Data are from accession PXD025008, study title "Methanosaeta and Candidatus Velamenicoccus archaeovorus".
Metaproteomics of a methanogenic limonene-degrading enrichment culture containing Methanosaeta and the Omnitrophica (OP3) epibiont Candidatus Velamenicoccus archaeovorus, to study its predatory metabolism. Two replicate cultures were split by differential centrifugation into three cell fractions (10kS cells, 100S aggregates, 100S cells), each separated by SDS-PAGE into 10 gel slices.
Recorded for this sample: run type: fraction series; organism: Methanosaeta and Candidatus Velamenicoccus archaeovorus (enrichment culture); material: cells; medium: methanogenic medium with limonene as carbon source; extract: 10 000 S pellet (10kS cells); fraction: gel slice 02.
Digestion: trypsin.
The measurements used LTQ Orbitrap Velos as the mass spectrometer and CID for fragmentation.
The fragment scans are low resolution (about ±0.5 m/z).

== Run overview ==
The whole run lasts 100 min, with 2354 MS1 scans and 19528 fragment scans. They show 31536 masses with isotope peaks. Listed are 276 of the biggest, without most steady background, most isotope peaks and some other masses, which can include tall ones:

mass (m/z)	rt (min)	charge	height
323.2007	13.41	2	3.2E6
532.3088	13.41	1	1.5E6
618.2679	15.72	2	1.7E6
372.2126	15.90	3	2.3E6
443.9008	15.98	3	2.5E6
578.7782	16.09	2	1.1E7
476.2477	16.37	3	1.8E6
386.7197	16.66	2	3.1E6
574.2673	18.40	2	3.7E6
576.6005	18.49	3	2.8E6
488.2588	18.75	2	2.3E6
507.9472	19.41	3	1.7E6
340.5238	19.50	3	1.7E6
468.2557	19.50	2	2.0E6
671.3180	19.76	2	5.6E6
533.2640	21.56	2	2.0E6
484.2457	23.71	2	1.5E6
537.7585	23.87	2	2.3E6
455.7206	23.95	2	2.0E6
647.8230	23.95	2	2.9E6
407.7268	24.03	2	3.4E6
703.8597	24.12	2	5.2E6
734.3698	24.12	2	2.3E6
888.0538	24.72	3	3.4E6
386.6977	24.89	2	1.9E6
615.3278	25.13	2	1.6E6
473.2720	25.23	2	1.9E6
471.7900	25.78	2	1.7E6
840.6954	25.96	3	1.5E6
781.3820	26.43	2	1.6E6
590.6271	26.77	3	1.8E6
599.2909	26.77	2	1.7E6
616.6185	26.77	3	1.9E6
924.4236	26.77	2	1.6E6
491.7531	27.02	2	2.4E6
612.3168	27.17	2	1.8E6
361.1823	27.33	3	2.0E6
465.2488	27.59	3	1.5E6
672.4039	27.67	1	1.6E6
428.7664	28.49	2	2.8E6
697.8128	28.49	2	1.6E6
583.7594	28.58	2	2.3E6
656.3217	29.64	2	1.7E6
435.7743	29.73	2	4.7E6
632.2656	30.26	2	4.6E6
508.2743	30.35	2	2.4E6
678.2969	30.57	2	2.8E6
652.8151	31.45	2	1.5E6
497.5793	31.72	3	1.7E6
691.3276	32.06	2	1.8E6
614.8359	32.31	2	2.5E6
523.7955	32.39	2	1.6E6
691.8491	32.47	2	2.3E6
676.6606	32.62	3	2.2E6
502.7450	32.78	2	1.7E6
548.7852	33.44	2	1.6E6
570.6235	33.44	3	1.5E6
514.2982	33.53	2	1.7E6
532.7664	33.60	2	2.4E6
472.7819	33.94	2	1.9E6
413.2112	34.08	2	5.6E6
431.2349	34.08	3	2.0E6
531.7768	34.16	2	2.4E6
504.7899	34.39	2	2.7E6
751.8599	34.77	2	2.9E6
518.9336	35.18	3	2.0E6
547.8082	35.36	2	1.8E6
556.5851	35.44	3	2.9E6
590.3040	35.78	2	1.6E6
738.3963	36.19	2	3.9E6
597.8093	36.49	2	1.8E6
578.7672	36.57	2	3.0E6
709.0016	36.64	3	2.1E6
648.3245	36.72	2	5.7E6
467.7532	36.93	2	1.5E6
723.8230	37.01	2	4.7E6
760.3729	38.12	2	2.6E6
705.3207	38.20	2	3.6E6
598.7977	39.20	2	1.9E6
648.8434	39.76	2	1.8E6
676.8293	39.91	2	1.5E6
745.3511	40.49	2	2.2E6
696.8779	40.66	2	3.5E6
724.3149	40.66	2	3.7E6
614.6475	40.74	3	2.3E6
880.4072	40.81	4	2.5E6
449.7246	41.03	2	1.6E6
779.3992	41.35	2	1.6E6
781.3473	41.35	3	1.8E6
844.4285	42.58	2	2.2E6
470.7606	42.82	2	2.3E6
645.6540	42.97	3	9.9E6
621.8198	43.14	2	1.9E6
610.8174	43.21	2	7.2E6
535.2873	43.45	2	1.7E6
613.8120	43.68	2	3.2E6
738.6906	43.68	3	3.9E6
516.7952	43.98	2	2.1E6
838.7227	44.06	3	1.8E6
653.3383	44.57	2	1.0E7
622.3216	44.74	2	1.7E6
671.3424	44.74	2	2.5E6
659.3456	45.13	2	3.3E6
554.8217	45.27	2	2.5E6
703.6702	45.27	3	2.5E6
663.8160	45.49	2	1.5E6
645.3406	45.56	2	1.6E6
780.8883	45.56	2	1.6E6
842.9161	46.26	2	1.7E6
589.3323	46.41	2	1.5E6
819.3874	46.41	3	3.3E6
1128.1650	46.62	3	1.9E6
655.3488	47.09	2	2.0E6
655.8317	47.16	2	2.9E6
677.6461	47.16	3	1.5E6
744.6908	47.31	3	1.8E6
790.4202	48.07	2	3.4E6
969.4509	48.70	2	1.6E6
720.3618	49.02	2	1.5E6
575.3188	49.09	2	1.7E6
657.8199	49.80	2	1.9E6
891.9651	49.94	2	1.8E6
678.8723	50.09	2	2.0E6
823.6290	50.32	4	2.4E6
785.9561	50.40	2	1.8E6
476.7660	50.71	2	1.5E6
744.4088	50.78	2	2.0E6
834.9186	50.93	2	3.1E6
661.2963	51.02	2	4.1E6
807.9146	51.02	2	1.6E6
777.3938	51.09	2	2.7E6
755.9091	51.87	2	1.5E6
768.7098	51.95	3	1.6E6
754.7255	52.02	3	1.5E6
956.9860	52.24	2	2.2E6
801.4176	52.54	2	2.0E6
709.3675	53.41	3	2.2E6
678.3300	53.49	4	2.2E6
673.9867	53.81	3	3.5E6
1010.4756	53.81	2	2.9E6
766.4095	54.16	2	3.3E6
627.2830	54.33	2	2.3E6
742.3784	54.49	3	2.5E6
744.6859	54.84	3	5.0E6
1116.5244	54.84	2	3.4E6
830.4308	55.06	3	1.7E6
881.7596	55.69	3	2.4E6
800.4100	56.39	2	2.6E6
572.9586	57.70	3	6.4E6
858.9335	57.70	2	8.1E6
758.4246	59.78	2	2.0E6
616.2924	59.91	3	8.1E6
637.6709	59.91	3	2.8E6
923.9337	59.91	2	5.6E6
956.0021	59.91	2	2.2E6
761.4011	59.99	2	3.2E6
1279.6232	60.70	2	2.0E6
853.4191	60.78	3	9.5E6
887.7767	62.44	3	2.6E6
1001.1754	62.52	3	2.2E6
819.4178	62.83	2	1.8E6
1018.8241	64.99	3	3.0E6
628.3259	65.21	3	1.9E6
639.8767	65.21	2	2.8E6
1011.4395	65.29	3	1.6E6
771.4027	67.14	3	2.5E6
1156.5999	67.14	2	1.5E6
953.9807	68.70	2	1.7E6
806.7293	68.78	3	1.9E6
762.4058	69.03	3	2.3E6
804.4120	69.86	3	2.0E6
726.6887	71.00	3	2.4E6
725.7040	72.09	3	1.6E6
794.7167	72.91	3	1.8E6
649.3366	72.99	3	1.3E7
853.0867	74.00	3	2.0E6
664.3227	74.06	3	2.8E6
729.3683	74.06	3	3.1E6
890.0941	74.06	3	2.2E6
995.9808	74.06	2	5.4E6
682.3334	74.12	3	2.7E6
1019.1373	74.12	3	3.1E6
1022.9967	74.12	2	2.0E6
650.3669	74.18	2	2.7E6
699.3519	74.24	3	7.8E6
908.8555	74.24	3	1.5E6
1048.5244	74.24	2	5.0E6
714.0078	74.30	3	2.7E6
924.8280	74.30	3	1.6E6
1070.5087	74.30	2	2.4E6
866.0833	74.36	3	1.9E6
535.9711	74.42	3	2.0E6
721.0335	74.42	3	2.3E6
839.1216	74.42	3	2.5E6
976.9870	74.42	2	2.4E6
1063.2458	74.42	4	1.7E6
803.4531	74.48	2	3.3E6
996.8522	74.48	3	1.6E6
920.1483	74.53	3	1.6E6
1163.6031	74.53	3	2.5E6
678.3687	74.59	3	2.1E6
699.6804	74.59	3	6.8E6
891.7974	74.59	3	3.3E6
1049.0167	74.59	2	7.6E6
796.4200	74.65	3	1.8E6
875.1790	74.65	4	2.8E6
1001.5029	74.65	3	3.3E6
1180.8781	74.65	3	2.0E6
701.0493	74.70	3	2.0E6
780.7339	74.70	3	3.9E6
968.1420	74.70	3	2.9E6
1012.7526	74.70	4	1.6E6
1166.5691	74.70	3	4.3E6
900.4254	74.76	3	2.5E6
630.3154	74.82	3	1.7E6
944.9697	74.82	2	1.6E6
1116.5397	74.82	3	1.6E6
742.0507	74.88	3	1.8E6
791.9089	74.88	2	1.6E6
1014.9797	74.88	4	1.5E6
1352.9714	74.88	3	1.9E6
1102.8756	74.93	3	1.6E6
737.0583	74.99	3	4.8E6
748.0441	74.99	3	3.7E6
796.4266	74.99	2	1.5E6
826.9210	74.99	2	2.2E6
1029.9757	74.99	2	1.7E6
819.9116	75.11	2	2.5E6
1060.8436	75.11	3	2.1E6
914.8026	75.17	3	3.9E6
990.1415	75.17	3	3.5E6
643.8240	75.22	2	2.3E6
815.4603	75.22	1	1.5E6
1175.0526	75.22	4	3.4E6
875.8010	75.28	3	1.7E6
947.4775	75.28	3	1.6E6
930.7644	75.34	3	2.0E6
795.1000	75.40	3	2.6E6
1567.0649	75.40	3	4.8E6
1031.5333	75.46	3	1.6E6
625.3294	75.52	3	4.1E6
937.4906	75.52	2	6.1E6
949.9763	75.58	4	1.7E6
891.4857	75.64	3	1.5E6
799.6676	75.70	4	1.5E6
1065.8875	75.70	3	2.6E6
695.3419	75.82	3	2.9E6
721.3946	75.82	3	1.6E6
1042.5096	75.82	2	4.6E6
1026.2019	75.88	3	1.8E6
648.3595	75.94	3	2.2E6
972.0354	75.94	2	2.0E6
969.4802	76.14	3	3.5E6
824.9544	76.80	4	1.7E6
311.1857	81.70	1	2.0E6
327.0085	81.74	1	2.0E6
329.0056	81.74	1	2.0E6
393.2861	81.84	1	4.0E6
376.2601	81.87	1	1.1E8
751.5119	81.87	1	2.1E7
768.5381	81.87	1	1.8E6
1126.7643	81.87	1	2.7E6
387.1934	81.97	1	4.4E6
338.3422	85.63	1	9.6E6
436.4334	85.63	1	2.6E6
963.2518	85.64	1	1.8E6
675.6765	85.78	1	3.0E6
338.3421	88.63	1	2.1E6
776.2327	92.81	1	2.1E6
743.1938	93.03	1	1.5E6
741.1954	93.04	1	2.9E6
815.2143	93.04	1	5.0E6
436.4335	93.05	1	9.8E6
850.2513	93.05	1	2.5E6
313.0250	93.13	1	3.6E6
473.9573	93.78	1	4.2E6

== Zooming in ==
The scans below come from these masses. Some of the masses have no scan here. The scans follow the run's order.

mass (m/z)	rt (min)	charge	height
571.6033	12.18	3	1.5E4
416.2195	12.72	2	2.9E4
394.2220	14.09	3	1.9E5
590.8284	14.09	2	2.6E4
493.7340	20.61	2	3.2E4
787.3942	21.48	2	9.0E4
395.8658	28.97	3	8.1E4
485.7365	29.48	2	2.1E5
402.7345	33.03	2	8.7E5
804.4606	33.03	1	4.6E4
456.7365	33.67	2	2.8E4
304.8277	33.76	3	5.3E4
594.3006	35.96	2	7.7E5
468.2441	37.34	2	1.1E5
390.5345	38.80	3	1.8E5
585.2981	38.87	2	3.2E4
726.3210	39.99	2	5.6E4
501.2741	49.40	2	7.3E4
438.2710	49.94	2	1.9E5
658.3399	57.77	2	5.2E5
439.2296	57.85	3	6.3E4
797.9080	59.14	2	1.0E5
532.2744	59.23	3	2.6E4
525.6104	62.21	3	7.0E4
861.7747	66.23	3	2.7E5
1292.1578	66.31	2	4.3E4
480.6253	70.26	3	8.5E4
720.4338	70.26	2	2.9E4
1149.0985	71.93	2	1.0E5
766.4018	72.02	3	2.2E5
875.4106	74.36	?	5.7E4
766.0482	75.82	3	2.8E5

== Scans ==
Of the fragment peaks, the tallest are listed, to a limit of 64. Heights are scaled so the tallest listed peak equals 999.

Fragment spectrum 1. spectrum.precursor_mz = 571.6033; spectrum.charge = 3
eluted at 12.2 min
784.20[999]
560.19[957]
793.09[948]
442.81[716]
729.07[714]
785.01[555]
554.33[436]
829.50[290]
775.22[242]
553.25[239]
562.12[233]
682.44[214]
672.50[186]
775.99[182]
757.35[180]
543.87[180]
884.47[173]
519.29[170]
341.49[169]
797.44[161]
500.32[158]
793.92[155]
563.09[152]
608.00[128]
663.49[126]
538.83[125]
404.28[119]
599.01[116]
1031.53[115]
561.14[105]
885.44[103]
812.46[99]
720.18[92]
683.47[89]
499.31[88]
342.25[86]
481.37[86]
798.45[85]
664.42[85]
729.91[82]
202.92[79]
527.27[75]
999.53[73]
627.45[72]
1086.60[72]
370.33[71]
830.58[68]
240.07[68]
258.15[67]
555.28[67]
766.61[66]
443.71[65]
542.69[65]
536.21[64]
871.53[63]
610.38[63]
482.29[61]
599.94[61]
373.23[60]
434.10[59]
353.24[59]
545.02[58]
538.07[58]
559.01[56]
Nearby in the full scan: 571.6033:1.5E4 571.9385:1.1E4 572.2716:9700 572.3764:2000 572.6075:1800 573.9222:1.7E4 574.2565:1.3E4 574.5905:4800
Identified fragments: 784.20 b13++, 793.09 y13++, 442.81 y7++, 729.07 y12++, 829.50 b7, 682.44 y5, 672.50 y11++, 543.87 y9++, 884.47 y7, 519.29 y4, 797.44 y6, 500.32 y8++, 608.00 y10++, 663.49 y11-H2O++, 404.28 y3, 599.01 y10-H2O++, 1031.53 b9, 885.44 y7 isotope, 812.46 b7-NH3, 683.47 y5 isotope, 499.31 b4, 481.37 b4-H2O, 798.45 y6 isotope, 202.92 y3++, 999.53 y8, 627.45 b5, 1086.60 y9, 370.33 b3, 830.58 b7 isotope, 258.15 y2-H2O, 610.38 b5-NH3, 353.24 b3-NH3
Putative peptide: KQIEQSDSDYDKEK (99%)

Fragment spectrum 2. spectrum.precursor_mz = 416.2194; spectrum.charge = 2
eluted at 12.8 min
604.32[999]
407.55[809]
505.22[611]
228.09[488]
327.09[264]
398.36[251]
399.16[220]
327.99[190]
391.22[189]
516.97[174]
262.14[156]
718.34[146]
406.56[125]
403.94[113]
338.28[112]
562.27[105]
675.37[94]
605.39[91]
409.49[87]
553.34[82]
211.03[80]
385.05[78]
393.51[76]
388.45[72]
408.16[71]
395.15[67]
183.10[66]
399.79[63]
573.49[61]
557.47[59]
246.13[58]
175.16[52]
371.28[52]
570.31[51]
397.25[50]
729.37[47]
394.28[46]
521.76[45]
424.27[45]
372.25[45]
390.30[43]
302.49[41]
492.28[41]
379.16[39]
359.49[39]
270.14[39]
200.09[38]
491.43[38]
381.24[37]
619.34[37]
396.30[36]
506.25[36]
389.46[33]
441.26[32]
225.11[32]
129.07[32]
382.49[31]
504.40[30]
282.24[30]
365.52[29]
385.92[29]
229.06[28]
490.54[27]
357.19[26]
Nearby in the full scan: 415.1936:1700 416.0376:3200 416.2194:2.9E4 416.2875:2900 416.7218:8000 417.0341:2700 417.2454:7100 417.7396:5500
Identified fragments: 604.32 y5, 407.55 prec-H2O++, 505.22 y4, 228.09 b2, 327.09 b3, 391.22 y3, 262.14 y2, 718.34 y6, 605.39 y5 isotope, 553.34 b5-NH3, 211.03 b2-NH3, 175.16 y1, 570.31 b5, 424.27 b4-NH3, 200.09 a2, 506.25 y4 isotope, 441.26 b4
Putative peptide: LNVNESR (99%)

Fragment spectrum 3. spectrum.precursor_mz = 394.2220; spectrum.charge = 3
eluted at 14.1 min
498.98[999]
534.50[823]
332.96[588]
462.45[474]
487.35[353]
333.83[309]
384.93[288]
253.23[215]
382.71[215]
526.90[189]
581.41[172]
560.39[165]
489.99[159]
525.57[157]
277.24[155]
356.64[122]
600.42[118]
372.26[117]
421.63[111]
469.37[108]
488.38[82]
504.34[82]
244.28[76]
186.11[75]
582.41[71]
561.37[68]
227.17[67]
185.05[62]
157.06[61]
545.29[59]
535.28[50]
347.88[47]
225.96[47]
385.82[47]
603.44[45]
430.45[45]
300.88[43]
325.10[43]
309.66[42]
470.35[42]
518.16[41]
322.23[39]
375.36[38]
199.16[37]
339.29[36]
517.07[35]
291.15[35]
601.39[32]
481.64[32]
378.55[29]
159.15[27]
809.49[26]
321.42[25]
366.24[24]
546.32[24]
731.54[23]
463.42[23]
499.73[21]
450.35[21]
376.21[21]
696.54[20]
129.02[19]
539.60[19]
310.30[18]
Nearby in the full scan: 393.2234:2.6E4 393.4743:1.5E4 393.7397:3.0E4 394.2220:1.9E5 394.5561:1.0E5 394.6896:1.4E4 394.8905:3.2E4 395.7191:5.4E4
Identified fragments: 498.98 y8++, 534.50 y9++, 332.96 y8+++, 487.35 y4, 581.41 b5, 489.99 y8-H2O++, 525.57 y9-H2O++, 356.64 y9+++, 600.42 y5, 372.26 y3, 421.63 y7-H2O++ or y7-NH3++, 469.37 b8++ or y4-H2O, 488.38 y4 isotope, 582.41 b5 isotope, 185.05 b2, 347.88 b6++, 430.45 y7++, 300.88 y5++, 322.23 b3, 291.15 b5++, 601.39 y5 isotope, 809.49 b7, 366.24 y6++, 731.54 y6, 450.35 b4
Putative peptide: LAHQMLDKPK (99%)

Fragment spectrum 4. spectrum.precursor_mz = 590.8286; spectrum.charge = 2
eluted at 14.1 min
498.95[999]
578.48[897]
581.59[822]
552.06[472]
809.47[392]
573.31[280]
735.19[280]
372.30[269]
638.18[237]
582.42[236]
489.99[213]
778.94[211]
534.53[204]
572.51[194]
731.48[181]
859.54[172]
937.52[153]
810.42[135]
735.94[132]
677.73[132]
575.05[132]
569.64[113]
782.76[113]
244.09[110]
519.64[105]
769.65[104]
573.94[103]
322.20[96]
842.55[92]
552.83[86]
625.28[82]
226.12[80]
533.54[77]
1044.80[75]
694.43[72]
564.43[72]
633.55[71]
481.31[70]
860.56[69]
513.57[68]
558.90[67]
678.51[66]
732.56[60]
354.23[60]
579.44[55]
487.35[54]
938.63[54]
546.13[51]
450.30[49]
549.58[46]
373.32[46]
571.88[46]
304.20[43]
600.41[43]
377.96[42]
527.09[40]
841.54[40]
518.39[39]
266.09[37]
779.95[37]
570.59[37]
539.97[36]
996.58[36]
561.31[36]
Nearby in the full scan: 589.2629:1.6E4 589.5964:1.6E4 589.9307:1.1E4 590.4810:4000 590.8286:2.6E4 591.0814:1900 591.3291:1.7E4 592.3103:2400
The same neutral mass as scan 3, in a different charge state and at about the same time. Recurring here: scan 3's b4, b7, y3, y4, y5, y6, y8++ and y9++.
Identified fragments: 498.95 y8++, 581.59 prec-H2O++, 809.47 b7, 372.30 y3, 489.99 y8-H2O++, 534.53 y9++, 731.48 y6, 859.54 y7, 937.52 b8, 810.42 b7 isotope, 244.09 y2, 322.20 b3, 842.55 y7-NH3, 226.12 y2-H2O, 694.43 b6, 564.43 b5-NH3, 860.56 y7 isotope, 732.56 y6 isotope, 354.23 y3-H2O, 487.35 y4, 938.63 b8 isotope, 450.30 b4, 373.32 y3 isotope, 304.20 b3-H2O, 600.41 y5, 841.54 y7-H2O, 996.58 y8
Putative peptide: LAHQMLDKPK (99%)

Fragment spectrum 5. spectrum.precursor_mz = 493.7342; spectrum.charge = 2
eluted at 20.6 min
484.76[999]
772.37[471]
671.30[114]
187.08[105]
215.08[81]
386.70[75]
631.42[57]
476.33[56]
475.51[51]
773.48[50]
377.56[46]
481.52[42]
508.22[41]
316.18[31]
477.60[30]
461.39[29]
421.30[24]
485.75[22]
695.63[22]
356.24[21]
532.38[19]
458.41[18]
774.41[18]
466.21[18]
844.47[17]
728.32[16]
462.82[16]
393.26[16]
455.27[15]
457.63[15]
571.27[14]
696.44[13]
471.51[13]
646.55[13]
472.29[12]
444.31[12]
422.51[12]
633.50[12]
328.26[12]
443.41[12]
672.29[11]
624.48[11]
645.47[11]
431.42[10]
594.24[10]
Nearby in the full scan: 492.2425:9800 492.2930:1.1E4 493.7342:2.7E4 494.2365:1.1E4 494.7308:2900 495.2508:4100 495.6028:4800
Identified fragments: 484.76 prec-H2O++, 772.37 y6, 671.30 y5, 187.08 a2, 215.08 b2, 386.70 y6++, 773.48 y6 isotope, 508.22 y4, 316.18 b3, 461.39 b4-H2O, 672.29 y5 isotope
Putative peptide: TLTYDM(ox)AR (99%)

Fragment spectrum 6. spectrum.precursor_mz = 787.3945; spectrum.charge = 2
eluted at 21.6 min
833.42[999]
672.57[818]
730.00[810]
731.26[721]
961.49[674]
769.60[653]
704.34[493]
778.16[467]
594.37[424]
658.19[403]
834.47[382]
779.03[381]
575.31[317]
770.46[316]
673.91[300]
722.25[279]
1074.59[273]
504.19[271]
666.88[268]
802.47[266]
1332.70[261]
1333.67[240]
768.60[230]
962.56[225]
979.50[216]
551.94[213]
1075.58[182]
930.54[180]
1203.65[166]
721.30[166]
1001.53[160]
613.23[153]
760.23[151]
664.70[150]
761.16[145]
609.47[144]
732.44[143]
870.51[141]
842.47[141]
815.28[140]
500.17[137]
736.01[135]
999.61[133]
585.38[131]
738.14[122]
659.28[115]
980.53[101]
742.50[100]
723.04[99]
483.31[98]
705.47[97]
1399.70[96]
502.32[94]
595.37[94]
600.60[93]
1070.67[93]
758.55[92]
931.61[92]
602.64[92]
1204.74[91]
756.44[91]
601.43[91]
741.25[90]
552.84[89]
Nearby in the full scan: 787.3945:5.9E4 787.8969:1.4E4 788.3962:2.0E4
Identified fragments: 833.42 y8, 731.26 y13++, 961.49 y9, 704.34 y7, 778.16 prec-H2O++, 834.47 y8 isotope, 575.31 y6, 1074.59 y10, 504.19 y5, 666.88 y12++, 1332.70 y12, 1333.67 y12 isotope, 962.56 y9 isotope, 1075.58 y10 isotope, 1203.65 y11, 613.23 b5, 870.51 b7, 842.47 a7, 500.17 b4, 999.61 b8, 585.38 a5, 483.31 b4-NH3, 705.47 y7 isotope, 1399.70 b13, 1070.67 b9, 1204.74 y11 isotope
Putative peptide: LQEELKEEAGSGQR (99%)

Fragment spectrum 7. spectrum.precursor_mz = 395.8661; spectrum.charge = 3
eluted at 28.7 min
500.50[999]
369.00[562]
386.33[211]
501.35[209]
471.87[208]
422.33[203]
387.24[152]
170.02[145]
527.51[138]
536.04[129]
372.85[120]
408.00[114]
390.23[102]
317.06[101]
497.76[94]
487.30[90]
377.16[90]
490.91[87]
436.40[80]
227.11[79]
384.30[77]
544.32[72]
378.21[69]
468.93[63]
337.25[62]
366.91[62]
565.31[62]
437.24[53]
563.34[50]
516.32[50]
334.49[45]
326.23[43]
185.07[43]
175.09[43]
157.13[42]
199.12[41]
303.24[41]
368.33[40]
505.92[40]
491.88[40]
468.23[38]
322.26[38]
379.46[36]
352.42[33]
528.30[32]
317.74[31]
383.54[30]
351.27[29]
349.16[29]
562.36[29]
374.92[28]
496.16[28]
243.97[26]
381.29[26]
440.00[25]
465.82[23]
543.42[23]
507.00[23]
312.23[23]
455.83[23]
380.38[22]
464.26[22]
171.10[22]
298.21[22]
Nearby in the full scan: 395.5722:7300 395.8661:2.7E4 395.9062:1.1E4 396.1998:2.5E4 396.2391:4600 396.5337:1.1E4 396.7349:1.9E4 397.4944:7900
Identified fragments: 500.50 y9++, 471.87 y8++, 422.33 y7++, 536.04 y4, 372.85 y6++, 390.23 prec-H2O+++, 175.09 y1
Putative peptide: WGVVAHVM(ox)DR (99%)

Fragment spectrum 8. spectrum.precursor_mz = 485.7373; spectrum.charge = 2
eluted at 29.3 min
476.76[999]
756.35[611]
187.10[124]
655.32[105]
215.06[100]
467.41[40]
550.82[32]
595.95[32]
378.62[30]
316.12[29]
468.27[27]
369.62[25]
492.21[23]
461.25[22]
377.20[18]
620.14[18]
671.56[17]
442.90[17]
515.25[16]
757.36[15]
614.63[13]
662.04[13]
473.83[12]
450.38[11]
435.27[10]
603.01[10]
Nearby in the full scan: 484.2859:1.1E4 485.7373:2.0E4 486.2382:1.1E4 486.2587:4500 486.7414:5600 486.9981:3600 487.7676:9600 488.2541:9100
Against scan 5, the neutral mass is about 15.99 Da lighter. Recurring here: scan 5's b2 and b3. Moved by the same mass, divided by the ion's charge: scan 5's y4 to 492.21, y5 to 655.32, y6 to 756.35, y6++ to 378.62.
Identified fragments: 476.76 prec-H2O++, 756.35 y6, 187.10 a2, 655.32 y5, 215.06 b2, 378.62 y6++, 316.12 b3, 369.62 y6-H2O++, 492.21 y4, 461.25 b4-H2O, 377.20 y3, 757.36 y6 isotope
Putative peptide: TLTYDMAR (99%)

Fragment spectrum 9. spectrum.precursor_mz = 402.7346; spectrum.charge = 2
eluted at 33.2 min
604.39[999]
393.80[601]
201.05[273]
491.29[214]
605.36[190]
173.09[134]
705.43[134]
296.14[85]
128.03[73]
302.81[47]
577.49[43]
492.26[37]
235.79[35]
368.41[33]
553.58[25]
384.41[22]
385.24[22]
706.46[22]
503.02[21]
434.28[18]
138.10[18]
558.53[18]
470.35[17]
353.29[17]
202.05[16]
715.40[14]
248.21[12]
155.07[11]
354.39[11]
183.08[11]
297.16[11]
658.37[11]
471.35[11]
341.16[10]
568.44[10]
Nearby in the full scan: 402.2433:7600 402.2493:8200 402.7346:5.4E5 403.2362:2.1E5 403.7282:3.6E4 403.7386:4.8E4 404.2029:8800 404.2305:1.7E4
Identified fragments: 604.39 y5, 393.80 prec-H2O++, 201.05 b2, 491.29 y4, 605.36 y5 isotope, 173.09 a2, 705.43 y6, 296.14 b3-H2O, 302.81 y5++, 492.26 y4 isotope, 706.46 y6 isotope, 434.28 y3, 248.21 y2, 658.37 b6
Putative peptide: VTIGWTK (99%)

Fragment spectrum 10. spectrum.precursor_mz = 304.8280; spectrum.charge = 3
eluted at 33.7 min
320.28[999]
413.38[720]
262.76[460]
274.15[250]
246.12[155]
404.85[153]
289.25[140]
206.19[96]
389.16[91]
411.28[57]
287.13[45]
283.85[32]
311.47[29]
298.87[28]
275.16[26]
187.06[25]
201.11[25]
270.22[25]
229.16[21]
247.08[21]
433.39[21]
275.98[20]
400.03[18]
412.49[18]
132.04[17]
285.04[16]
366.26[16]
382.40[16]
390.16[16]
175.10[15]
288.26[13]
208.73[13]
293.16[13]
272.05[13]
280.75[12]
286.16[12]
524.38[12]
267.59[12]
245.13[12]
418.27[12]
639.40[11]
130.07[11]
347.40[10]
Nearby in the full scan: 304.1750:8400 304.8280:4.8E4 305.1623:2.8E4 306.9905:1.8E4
Identified fragments: 320.28 y5++ or b5++, 413.38 y6++, 262.76 y4++, 274.15 y2 or b2, 246.12 a2, 206.19 y3++, 389.16 b3, 411.28 y3, 298.87 prec-H2O+++, 390.16 b3 isotope
Putative peptide: SWDLHVR (99%)

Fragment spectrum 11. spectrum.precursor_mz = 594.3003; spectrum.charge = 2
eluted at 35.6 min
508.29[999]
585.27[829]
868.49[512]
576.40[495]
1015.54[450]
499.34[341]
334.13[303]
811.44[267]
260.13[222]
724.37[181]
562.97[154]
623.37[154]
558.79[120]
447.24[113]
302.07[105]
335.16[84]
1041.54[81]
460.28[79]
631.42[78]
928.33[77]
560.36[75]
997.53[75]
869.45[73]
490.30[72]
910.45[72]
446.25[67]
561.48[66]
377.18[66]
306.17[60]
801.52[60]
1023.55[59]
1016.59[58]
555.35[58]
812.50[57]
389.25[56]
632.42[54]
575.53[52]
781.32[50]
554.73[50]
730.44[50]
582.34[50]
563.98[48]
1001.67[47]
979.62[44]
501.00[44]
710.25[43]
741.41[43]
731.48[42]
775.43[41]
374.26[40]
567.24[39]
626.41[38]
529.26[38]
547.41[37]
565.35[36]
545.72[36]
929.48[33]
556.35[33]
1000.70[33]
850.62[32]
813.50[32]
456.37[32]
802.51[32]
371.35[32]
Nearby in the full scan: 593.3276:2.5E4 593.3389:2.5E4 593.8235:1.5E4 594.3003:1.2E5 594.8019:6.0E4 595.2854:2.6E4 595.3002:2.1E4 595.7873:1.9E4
Identified fragments: 508.29 y9++, 585.27 prec-H2O++, 868.49 y8, 1015.54 y9, 499.34 y9-H2O++, 811.44 y7, 260.13 y2, 724.37 y6, 623.37 y5, 558.79 y10++, 447.24 b5-NH3, 302.07 b3-H2O, 1041.54 b10, 460.28 y4, 928.33 b9, 997.53 y9-H2O, 869.45 y8 isotope, 910.45 b9-H2O, 446.25 b5-H2O, 377.18 b4, 1023.55 b10-H2O, 1016.59 y9 isotope, 812.50 y7 isotope, 389.25 y3, 781.32 b8-H2O, 710.25 b7-H2O, 565.35 b6, 929.48 b9 isotope, 371.35 y3-H2O
Putative peptide: ATFGSTYAEIK (99%)

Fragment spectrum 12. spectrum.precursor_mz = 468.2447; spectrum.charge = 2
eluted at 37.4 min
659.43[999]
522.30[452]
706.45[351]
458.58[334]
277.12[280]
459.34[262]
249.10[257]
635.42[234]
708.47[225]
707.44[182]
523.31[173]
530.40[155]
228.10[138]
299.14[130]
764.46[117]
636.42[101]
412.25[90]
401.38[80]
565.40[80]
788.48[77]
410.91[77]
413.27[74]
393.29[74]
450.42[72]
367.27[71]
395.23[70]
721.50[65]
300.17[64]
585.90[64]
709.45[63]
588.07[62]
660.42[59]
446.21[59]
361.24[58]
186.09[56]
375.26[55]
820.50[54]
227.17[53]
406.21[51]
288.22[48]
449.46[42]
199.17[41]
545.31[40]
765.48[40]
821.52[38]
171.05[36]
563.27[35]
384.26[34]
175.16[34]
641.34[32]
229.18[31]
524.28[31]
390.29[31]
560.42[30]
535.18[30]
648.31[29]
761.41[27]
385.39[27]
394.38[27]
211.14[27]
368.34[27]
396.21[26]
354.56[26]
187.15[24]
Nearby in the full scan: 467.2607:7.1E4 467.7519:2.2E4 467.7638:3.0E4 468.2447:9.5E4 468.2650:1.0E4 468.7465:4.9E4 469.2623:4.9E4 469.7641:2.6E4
Identified fragments: 659.43 y5, 277.12 b2, 249.10 a2, 530.40 y4, 401.38 y3, 788.48 y6, 660.42 y5 isotope, 406.21 b3, 288.22 y2, 175.16 y1, 535.18 b4, 648.31 b5, 761.41 b6
Putative peptide: FEEEILR (99%)

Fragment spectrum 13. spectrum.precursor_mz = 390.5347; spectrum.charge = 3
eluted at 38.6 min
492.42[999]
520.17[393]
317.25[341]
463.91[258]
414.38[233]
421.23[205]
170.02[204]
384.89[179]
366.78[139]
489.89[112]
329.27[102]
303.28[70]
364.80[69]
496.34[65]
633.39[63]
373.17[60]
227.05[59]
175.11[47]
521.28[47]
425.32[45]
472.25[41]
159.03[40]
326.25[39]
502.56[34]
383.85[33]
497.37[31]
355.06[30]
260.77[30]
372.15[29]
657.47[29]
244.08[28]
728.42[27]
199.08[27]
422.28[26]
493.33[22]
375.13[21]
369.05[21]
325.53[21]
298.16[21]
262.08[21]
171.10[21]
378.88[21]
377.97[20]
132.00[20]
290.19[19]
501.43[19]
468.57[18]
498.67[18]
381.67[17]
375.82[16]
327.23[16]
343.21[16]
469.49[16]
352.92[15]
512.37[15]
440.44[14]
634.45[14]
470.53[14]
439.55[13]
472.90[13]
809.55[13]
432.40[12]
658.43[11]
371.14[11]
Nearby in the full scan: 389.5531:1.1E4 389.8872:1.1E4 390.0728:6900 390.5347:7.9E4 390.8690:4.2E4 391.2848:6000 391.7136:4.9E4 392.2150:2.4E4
Compared with scan 7, this peptide measures about 15.99 Da lighter. The peaks in common include scan 7's y1. Moved by the same mass, divided by the ion's charge: that scan's y4 to 520.17, y6++ to 364.80, y7++ to 414.38, y8++ to 463.91, y9++ to 492.42.
Identified fragments: 492.42 y9++, 520.17 y4, 463.91 y8++, 414.38 y7++, 421.23 y3, 384.89 prec-H2O+++, 329.27 y5++, 364.80 y6++, 175.11 y1, 521.28 y4 isotope, 657.47 y5, 244.08 b2, 728.42 y6, 422.28 y3 isotope, 658.43 y5 isotope
Putative peptide: WGVVAHVMDR (99%)

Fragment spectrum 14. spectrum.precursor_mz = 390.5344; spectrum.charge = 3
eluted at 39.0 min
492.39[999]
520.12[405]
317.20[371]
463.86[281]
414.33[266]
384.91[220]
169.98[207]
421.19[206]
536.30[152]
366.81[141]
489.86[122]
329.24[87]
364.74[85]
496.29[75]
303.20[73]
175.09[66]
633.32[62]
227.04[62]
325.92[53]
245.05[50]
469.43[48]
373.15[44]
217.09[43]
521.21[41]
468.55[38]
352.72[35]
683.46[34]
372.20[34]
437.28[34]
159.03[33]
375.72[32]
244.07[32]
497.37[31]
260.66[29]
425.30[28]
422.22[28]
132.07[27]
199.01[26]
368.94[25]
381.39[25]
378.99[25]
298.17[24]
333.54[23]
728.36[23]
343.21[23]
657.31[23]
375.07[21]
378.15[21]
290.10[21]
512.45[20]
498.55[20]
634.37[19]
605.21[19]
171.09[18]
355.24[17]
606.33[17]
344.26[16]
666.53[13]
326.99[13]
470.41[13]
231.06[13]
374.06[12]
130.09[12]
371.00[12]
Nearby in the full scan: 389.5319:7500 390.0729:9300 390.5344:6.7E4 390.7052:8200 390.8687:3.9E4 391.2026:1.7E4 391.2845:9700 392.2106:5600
Same precursor as scan 13 and at about the same time. Recurring here: scan 13's y4, y5, y5++, y6, y6++, y7++, y8++ and y9++.
Identified fragments: 492.39 y9++, 520.12 y4, 463.86 y8++, 414.33 y7++, 384.91 prec-H2O+++, 421.19 y3, 329.24 y5++, 364.74 y6++, 175.09 y1, 521.21 y4 isotope, 244.07 b2, 422.22 y3 isotope, 728.36 y6, 343.21 b3, 657.31 y5, 290.10 y2
Putative peptide: WGVVAHVMDR (99%)

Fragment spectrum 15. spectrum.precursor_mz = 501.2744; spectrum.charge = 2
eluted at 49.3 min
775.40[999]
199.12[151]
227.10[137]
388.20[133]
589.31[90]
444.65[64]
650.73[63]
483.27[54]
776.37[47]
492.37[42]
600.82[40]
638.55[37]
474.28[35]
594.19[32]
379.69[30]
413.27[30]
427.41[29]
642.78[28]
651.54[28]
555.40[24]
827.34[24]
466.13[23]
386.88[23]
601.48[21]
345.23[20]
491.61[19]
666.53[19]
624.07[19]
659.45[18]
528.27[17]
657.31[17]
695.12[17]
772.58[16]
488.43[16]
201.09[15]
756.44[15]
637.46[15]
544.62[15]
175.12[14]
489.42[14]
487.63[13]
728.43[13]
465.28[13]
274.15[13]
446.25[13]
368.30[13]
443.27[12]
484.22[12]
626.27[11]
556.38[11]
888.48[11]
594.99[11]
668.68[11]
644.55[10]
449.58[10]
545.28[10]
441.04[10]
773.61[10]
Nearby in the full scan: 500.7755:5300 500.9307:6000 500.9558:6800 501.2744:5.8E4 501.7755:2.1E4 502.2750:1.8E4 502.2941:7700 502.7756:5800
Identified fragments: 775.40 y6, 199.12 a2, 227.10 b2, 388.20 y6++, 589.31 y5, 444.65 y7++, 776.37 y6 isotope, 492.37 prec-H2O++, 474.28 y4, 413.27 b3, 827.34 b7, 345.23 y3
Putative peptide: LIWDEAVR (99%)

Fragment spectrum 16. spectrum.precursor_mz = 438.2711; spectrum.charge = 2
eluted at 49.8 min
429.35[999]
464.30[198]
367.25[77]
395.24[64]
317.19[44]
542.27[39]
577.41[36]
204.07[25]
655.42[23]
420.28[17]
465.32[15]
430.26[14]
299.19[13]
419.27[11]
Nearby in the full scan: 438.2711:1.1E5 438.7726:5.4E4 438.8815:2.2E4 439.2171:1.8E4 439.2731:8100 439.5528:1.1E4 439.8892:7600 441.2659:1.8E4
Identified fragments: 429.35 prec-H2O++, 464.30 y4, 395.24 b4-NH3, 317.19 y3, 542.27 b5-NH3, 577.41 y5, 204.07 y2, 655.42 b6-NH3, 465.32 y4 isotope
Putative peptide: QGLIFLGK (99%)

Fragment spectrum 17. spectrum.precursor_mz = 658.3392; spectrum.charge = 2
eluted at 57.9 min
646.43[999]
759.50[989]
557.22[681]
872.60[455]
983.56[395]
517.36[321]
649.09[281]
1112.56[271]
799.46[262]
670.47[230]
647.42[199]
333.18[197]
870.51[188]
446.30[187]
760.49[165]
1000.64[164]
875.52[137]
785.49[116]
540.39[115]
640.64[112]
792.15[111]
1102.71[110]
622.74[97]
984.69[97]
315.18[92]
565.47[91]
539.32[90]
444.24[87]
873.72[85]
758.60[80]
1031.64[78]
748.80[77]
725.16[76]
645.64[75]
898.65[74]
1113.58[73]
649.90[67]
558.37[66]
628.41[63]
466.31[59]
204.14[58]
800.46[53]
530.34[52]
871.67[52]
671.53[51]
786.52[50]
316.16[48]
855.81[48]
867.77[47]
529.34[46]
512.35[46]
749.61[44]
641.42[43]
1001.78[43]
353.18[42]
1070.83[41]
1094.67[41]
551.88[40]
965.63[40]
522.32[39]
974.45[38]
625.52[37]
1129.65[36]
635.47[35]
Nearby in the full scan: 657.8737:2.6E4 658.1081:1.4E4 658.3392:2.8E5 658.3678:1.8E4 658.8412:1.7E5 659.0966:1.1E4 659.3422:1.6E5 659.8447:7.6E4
Identified fragments: 646.43 y6, 759.50 y7, 557.22 b5, 872.60 y8, 983.56 b9, 517.36 y5, 1112.56 b10, 799.46 b7, 670.47 b6, 647.42 y6 isotope, 333.18 y3, 870.51 b8, 446.30 y4, 760.49 y7 isotope, 1000.64 y9, 540.39 b5-NH3, 622.74 y11++, 984.69 b9 isotope, 315.18 y3-H2O, 565.47 y10++, 539.32 b5-H2O, 444.24 b4, 873.72 y8 isotope, 1113.58 b10 isotope, 558.37 b5 isotope, 628.41 y6-H2O, 204.14 y2, 800.46 b7 isotope, 871.67 b8 isotope, 671.53 b6 isotope, 529.34 a5, 1001.78 y9 isotope, 1094.67 b10-H2O, 965.63 b9-H2O, 1129.65 y10
Putative peptide: ADEQLIEALEGK (99%)

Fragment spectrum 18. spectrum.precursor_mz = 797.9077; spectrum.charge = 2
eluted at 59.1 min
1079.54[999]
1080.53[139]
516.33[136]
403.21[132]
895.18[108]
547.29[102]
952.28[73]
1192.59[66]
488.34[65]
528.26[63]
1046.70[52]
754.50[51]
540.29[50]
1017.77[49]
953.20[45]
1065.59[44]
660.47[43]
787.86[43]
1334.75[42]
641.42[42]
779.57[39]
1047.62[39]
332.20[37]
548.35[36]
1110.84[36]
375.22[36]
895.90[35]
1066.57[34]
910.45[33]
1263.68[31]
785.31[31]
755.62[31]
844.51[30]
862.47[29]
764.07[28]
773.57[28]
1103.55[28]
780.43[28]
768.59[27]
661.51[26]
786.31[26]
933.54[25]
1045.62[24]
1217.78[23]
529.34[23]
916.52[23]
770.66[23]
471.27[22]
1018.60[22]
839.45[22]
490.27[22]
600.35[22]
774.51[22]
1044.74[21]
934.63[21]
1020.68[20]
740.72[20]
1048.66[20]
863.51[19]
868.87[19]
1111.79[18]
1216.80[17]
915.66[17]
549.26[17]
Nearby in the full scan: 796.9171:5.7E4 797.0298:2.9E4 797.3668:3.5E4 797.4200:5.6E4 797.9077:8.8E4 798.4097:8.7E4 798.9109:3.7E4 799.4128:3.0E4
Identified fragments: 1079.54 y9, 1080.53 y9 isotope, 516.33 b5, 403.21 b4, 1192.59 y10, 488.34 a5, 540.29 y4, 1334.75 y12, 332.20 b3, 375.22 a4, 1263.68 y11
Putative peptide: FIAAIPDVEVSYDR (90%)

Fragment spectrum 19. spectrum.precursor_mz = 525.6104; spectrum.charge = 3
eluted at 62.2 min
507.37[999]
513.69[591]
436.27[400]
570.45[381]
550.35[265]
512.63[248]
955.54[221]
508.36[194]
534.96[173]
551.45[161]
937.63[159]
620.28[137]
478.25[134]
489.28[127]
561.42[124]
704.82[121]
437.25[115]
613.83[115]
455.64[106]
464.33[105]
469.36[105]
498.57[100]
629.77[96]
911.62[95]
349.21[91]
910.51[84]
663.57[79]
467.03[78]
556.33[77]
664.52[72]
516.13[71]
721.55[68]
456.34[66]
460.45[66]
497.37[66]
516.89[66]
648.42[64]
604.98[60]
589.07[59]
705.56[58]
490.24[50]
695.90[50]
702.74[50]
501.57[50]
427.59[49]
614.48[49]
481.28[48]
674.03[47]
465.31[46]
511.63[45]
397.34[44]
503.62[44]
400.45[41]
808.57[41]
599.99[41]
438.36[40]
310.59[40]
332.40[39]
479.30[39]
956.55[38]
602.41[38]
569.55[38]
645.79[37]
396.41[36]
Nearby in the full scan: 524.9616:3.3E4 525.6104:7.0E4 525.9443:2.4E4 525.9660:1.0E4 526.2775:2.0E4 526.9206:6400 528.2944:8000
Identified fragments: 507.37 y5, 436.27 y4, 570.45 b10++, 955.54 b8, 508.36 y5 isotope, 534.96 b9++, 620.28 y6, 478.25 b8++, 489.28 y5-H2O, 561.42 b10-H2O++, 437.25 y4 isotope, 613.83 b11++, 469.36 b8-H2O++, 349.21 y3, 721.55 b6, 808.57 b7, 956.55 b8 isotope, 602.41 y6-H2O
Putative peptide: EIDHLISFIASSSR (90%)

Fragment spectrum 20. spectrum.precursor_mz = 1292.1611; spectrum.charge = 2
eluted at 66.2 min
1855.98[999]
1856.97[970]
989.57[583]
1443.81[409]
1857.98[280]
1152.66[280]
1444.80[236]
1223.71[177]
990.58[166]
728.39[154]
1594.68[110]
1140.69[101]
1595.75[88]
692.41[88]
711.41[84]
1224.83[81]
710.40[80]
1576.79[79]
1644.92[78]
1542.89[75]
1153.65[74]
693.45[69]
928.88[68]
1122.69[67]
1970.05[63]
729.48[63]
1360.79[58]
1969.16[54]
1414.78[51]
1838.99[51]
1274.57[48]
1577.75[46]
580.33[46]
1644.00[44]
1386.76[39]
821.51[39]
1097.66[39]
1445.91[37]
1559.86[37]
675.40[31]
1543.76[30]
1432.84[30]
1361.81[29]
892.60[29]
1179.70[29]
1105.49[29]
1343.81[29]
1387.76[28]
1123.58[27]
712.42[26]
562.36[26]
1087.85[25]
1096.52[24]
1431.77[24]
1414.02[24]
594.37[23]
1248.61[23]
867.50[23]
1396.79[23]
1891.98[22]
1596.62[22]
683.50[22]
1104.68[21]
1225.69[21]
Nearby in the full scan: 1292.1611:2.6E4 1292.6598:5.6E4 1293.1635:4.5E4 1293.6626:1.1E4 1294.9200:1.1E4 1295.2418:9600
Identified fragments: 1855.98 y17, 1856.97 y17 isotope, 989.57 y9, 1443.81 y13, 1152.66 y10, 1444.80 y13 isotope, 1223.71 y11, 990.58 y9 isotope, 728.39 b8, 1594.68 b16, 1140.69 b12, 1595.75 b16 isotope, 692.41 y6, 711.41 b8-NH3, 1224.83 y11 isotope, 710.40 b8-H2O, 1576.79 b16-H2O, 1542.89 y14, 1153.65 y10 isotope, 1122.69 b12-H2O, 1970.05 y18 isotope, 729.48 b8 isotope, 1360.79 b14, 1969.16 y18, 1414.78 b15-NH3, 1838.99 y17-NH3, 1644.00 y15, 1386.76 y12, 821.51 y7, 675.40 y6-NH3, 1543.76 y14 isotope, 1361.81 b14 isotope, 892.60 y8, 1179.70 b13-H2O, 1343.81 b14-NH3, 1387.76 y12 isotope, 712.42 b8-NH3 isotope, 1431.77 b15, 1891.98 b19
Putative peptide: AGATTVNIPDTVGYAYPAEYGALIR (99%)

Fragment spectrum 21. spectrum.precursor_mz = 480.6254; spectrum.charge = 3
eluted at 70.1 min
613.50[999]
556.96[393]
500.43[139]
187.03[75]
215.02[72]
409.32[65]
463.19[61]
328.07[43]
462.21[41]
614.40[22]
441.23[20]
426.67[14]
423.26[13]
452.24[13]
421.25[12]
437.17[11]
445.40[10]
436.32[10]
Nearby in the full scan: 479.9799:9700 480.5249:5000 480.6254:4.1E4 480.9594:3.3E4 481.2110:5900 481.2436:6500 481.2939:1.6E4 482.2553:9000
Identified fragments: 613.50 y10++, 556.96 y9++, 500.43 y8++, 215.02 b2, 409.32 y10+++, 328.07 b3, 441.23 b4
Putative peptide: DVILFPLLRPEK (90%)

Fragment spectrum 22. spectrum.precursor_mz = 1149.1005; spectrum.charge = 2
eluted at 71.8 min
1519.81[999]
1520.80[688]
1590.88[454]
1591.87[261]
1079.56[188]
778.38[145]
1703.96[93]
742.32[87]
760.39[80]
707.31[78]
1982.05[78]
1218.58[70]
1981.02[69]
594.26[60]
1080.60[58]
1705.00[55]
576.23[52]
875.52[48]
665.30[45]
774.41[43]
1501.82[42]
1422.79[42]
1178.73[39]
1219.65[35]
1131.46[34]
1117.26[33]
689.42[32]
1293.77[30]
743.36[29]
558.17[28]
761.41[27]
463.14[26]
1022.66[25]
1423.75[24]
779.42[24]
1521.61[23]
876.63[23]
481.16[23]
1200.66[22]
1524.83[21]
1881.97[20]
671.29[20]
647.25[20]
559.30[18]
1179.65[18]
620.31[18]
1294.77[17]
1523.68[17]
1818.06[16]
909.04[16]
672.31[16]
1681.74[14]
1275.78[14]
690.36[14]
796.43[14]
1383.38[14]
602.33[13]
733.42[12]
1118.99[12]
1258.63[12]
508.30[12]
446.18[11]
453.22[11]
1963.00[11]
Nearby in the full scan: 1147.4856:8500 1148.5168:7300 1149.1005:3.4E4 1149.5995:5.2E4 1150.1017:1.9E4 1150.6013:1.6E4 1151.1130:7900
Identified fragments: 1519.81 y15, 1520.80 y15 isotope, 1590.88 y16, 1591.87 y16 isotope, 1079.56 y11, 778.38 b7, 1703.96 y17, 707.31 b6, 1982.05 b19 isotope, 1218.58 b11, 1981.02 b19, 594.26 b5, 1080.60 y11 isotope, 1705.00 y17 isotope, 576.23 b5-H2O, 774.41 y8, 1501.82 y15-H2O, 1178.73 y12, 1219.65 b11 isotope, 689.42 b6-H2O, 1293.77 y13, 463.14 b4-H2O, 1022.66 y10, 779.42 b7 isotope, 481.16 b4, 1200.66 b11-H2O, 1881.97 b18, 1179.65 y12 isotope, 1294.77 y13 isotope, 690.36 b6-H2O isotope, 1963.00 b19-H2O
Putative peptide: STYEIIAPEDVGFTGTSLVLGK (99%)

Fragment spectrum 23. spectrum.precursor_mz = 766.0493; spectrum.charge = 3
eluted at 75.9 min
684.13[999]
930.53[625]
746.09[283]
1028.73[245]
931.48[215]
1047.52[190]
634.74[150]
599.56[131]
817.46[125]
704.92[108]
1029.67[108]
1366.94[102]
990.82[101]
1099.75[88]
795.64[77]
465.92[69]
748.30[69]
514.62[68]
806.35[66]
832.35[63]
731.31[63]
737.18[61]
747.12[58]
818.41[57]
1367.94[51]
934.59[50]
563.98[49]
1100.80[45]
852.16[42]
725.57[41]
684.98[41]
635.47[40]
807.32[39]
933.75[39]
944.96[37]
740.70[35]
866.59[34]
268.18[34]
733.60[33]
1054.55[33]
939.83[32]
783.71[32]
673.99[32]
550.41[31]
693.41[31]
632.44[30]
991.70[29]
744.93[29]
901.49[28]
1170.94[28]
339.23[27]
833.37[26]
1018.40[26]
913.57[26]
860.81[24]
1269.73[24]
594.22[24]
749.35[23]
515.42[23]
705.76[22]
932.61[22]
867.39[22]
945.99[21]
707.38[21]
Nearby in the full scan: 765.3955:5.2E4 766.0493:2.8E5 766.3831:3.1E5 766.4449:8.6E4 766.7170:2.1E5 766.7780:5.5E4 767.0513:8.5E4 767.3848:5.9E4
Identified fragments: 746.09 y12++, 1047.52 b9, 795.64 y13++, 806.35 b7, 731.31 y6, 934.59 b8, 852.16 y14++, 807.32 b7 isotope, 933.75 y15++, 632.44 y5, 594.22 b5, 707.38 b6
Putative peptide: IDDSYLVQIEQNFVEQLDK (90%)

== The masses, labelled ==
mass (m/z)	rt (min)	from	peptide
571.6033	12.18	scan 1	KQIEQSDSDYDKEK
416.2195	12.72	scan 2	LNVNESR
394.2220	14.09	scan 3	LAHQMLDKPK
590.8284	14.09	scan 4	LAHQMLDKPK
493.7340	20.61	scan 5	TLTYDM(ox)AR
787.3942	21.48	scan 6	LQEELKEEAGSGQR
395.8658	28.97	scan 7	WGVVAHVM(ox)DR
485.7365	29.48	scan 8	TLTYDMAR
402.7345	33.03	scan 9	VTIGWTK
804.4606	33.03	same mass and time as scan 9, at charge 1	VTIGWTK
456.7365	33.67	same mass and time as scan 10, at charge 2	SWDLHVR
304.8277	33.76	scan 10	SWDLHVR
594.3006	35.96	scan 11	ATFGSTYAEIK
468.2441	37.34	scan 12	FEEEILR
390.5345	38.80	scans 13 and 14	WGVVAHVMDR
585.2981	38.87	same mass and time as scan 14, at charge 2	WGVVAHVMDR
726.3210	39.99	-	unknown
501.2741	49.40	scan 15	LIWDEAVR
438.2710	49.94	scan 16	QGLIFLGK
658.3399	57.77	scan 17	ADEQLIEALEGK
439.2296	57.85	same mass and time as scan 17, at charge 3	ADEQLIEALEGK
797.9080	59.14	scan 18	FIAAIPDVEVSYDR
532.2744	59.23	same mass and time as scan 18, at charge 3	FIAAIPDVEVSYDR
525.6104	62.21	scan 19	EIDHLISFIASSSR
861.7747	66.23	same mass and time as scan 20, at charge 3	AGATTVNIPDTVGYAYPAEYGALIR
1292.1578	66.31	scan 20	AGATTVNIPDTVGYAYPAEYGALIR
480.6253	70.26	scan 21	DVILFPLLRPEK
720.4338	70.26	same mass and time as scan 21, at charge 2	DVILFPLLRPEK
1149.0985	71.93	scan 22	STYEIIAPEDVGFTGTSLVLGK
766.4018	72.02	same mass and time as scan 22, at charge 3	STYEIIAPEDVGFTGTSLVLGK
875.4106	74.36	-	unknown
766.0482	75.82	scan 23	IDDSYLVQIEQNFVEQLDK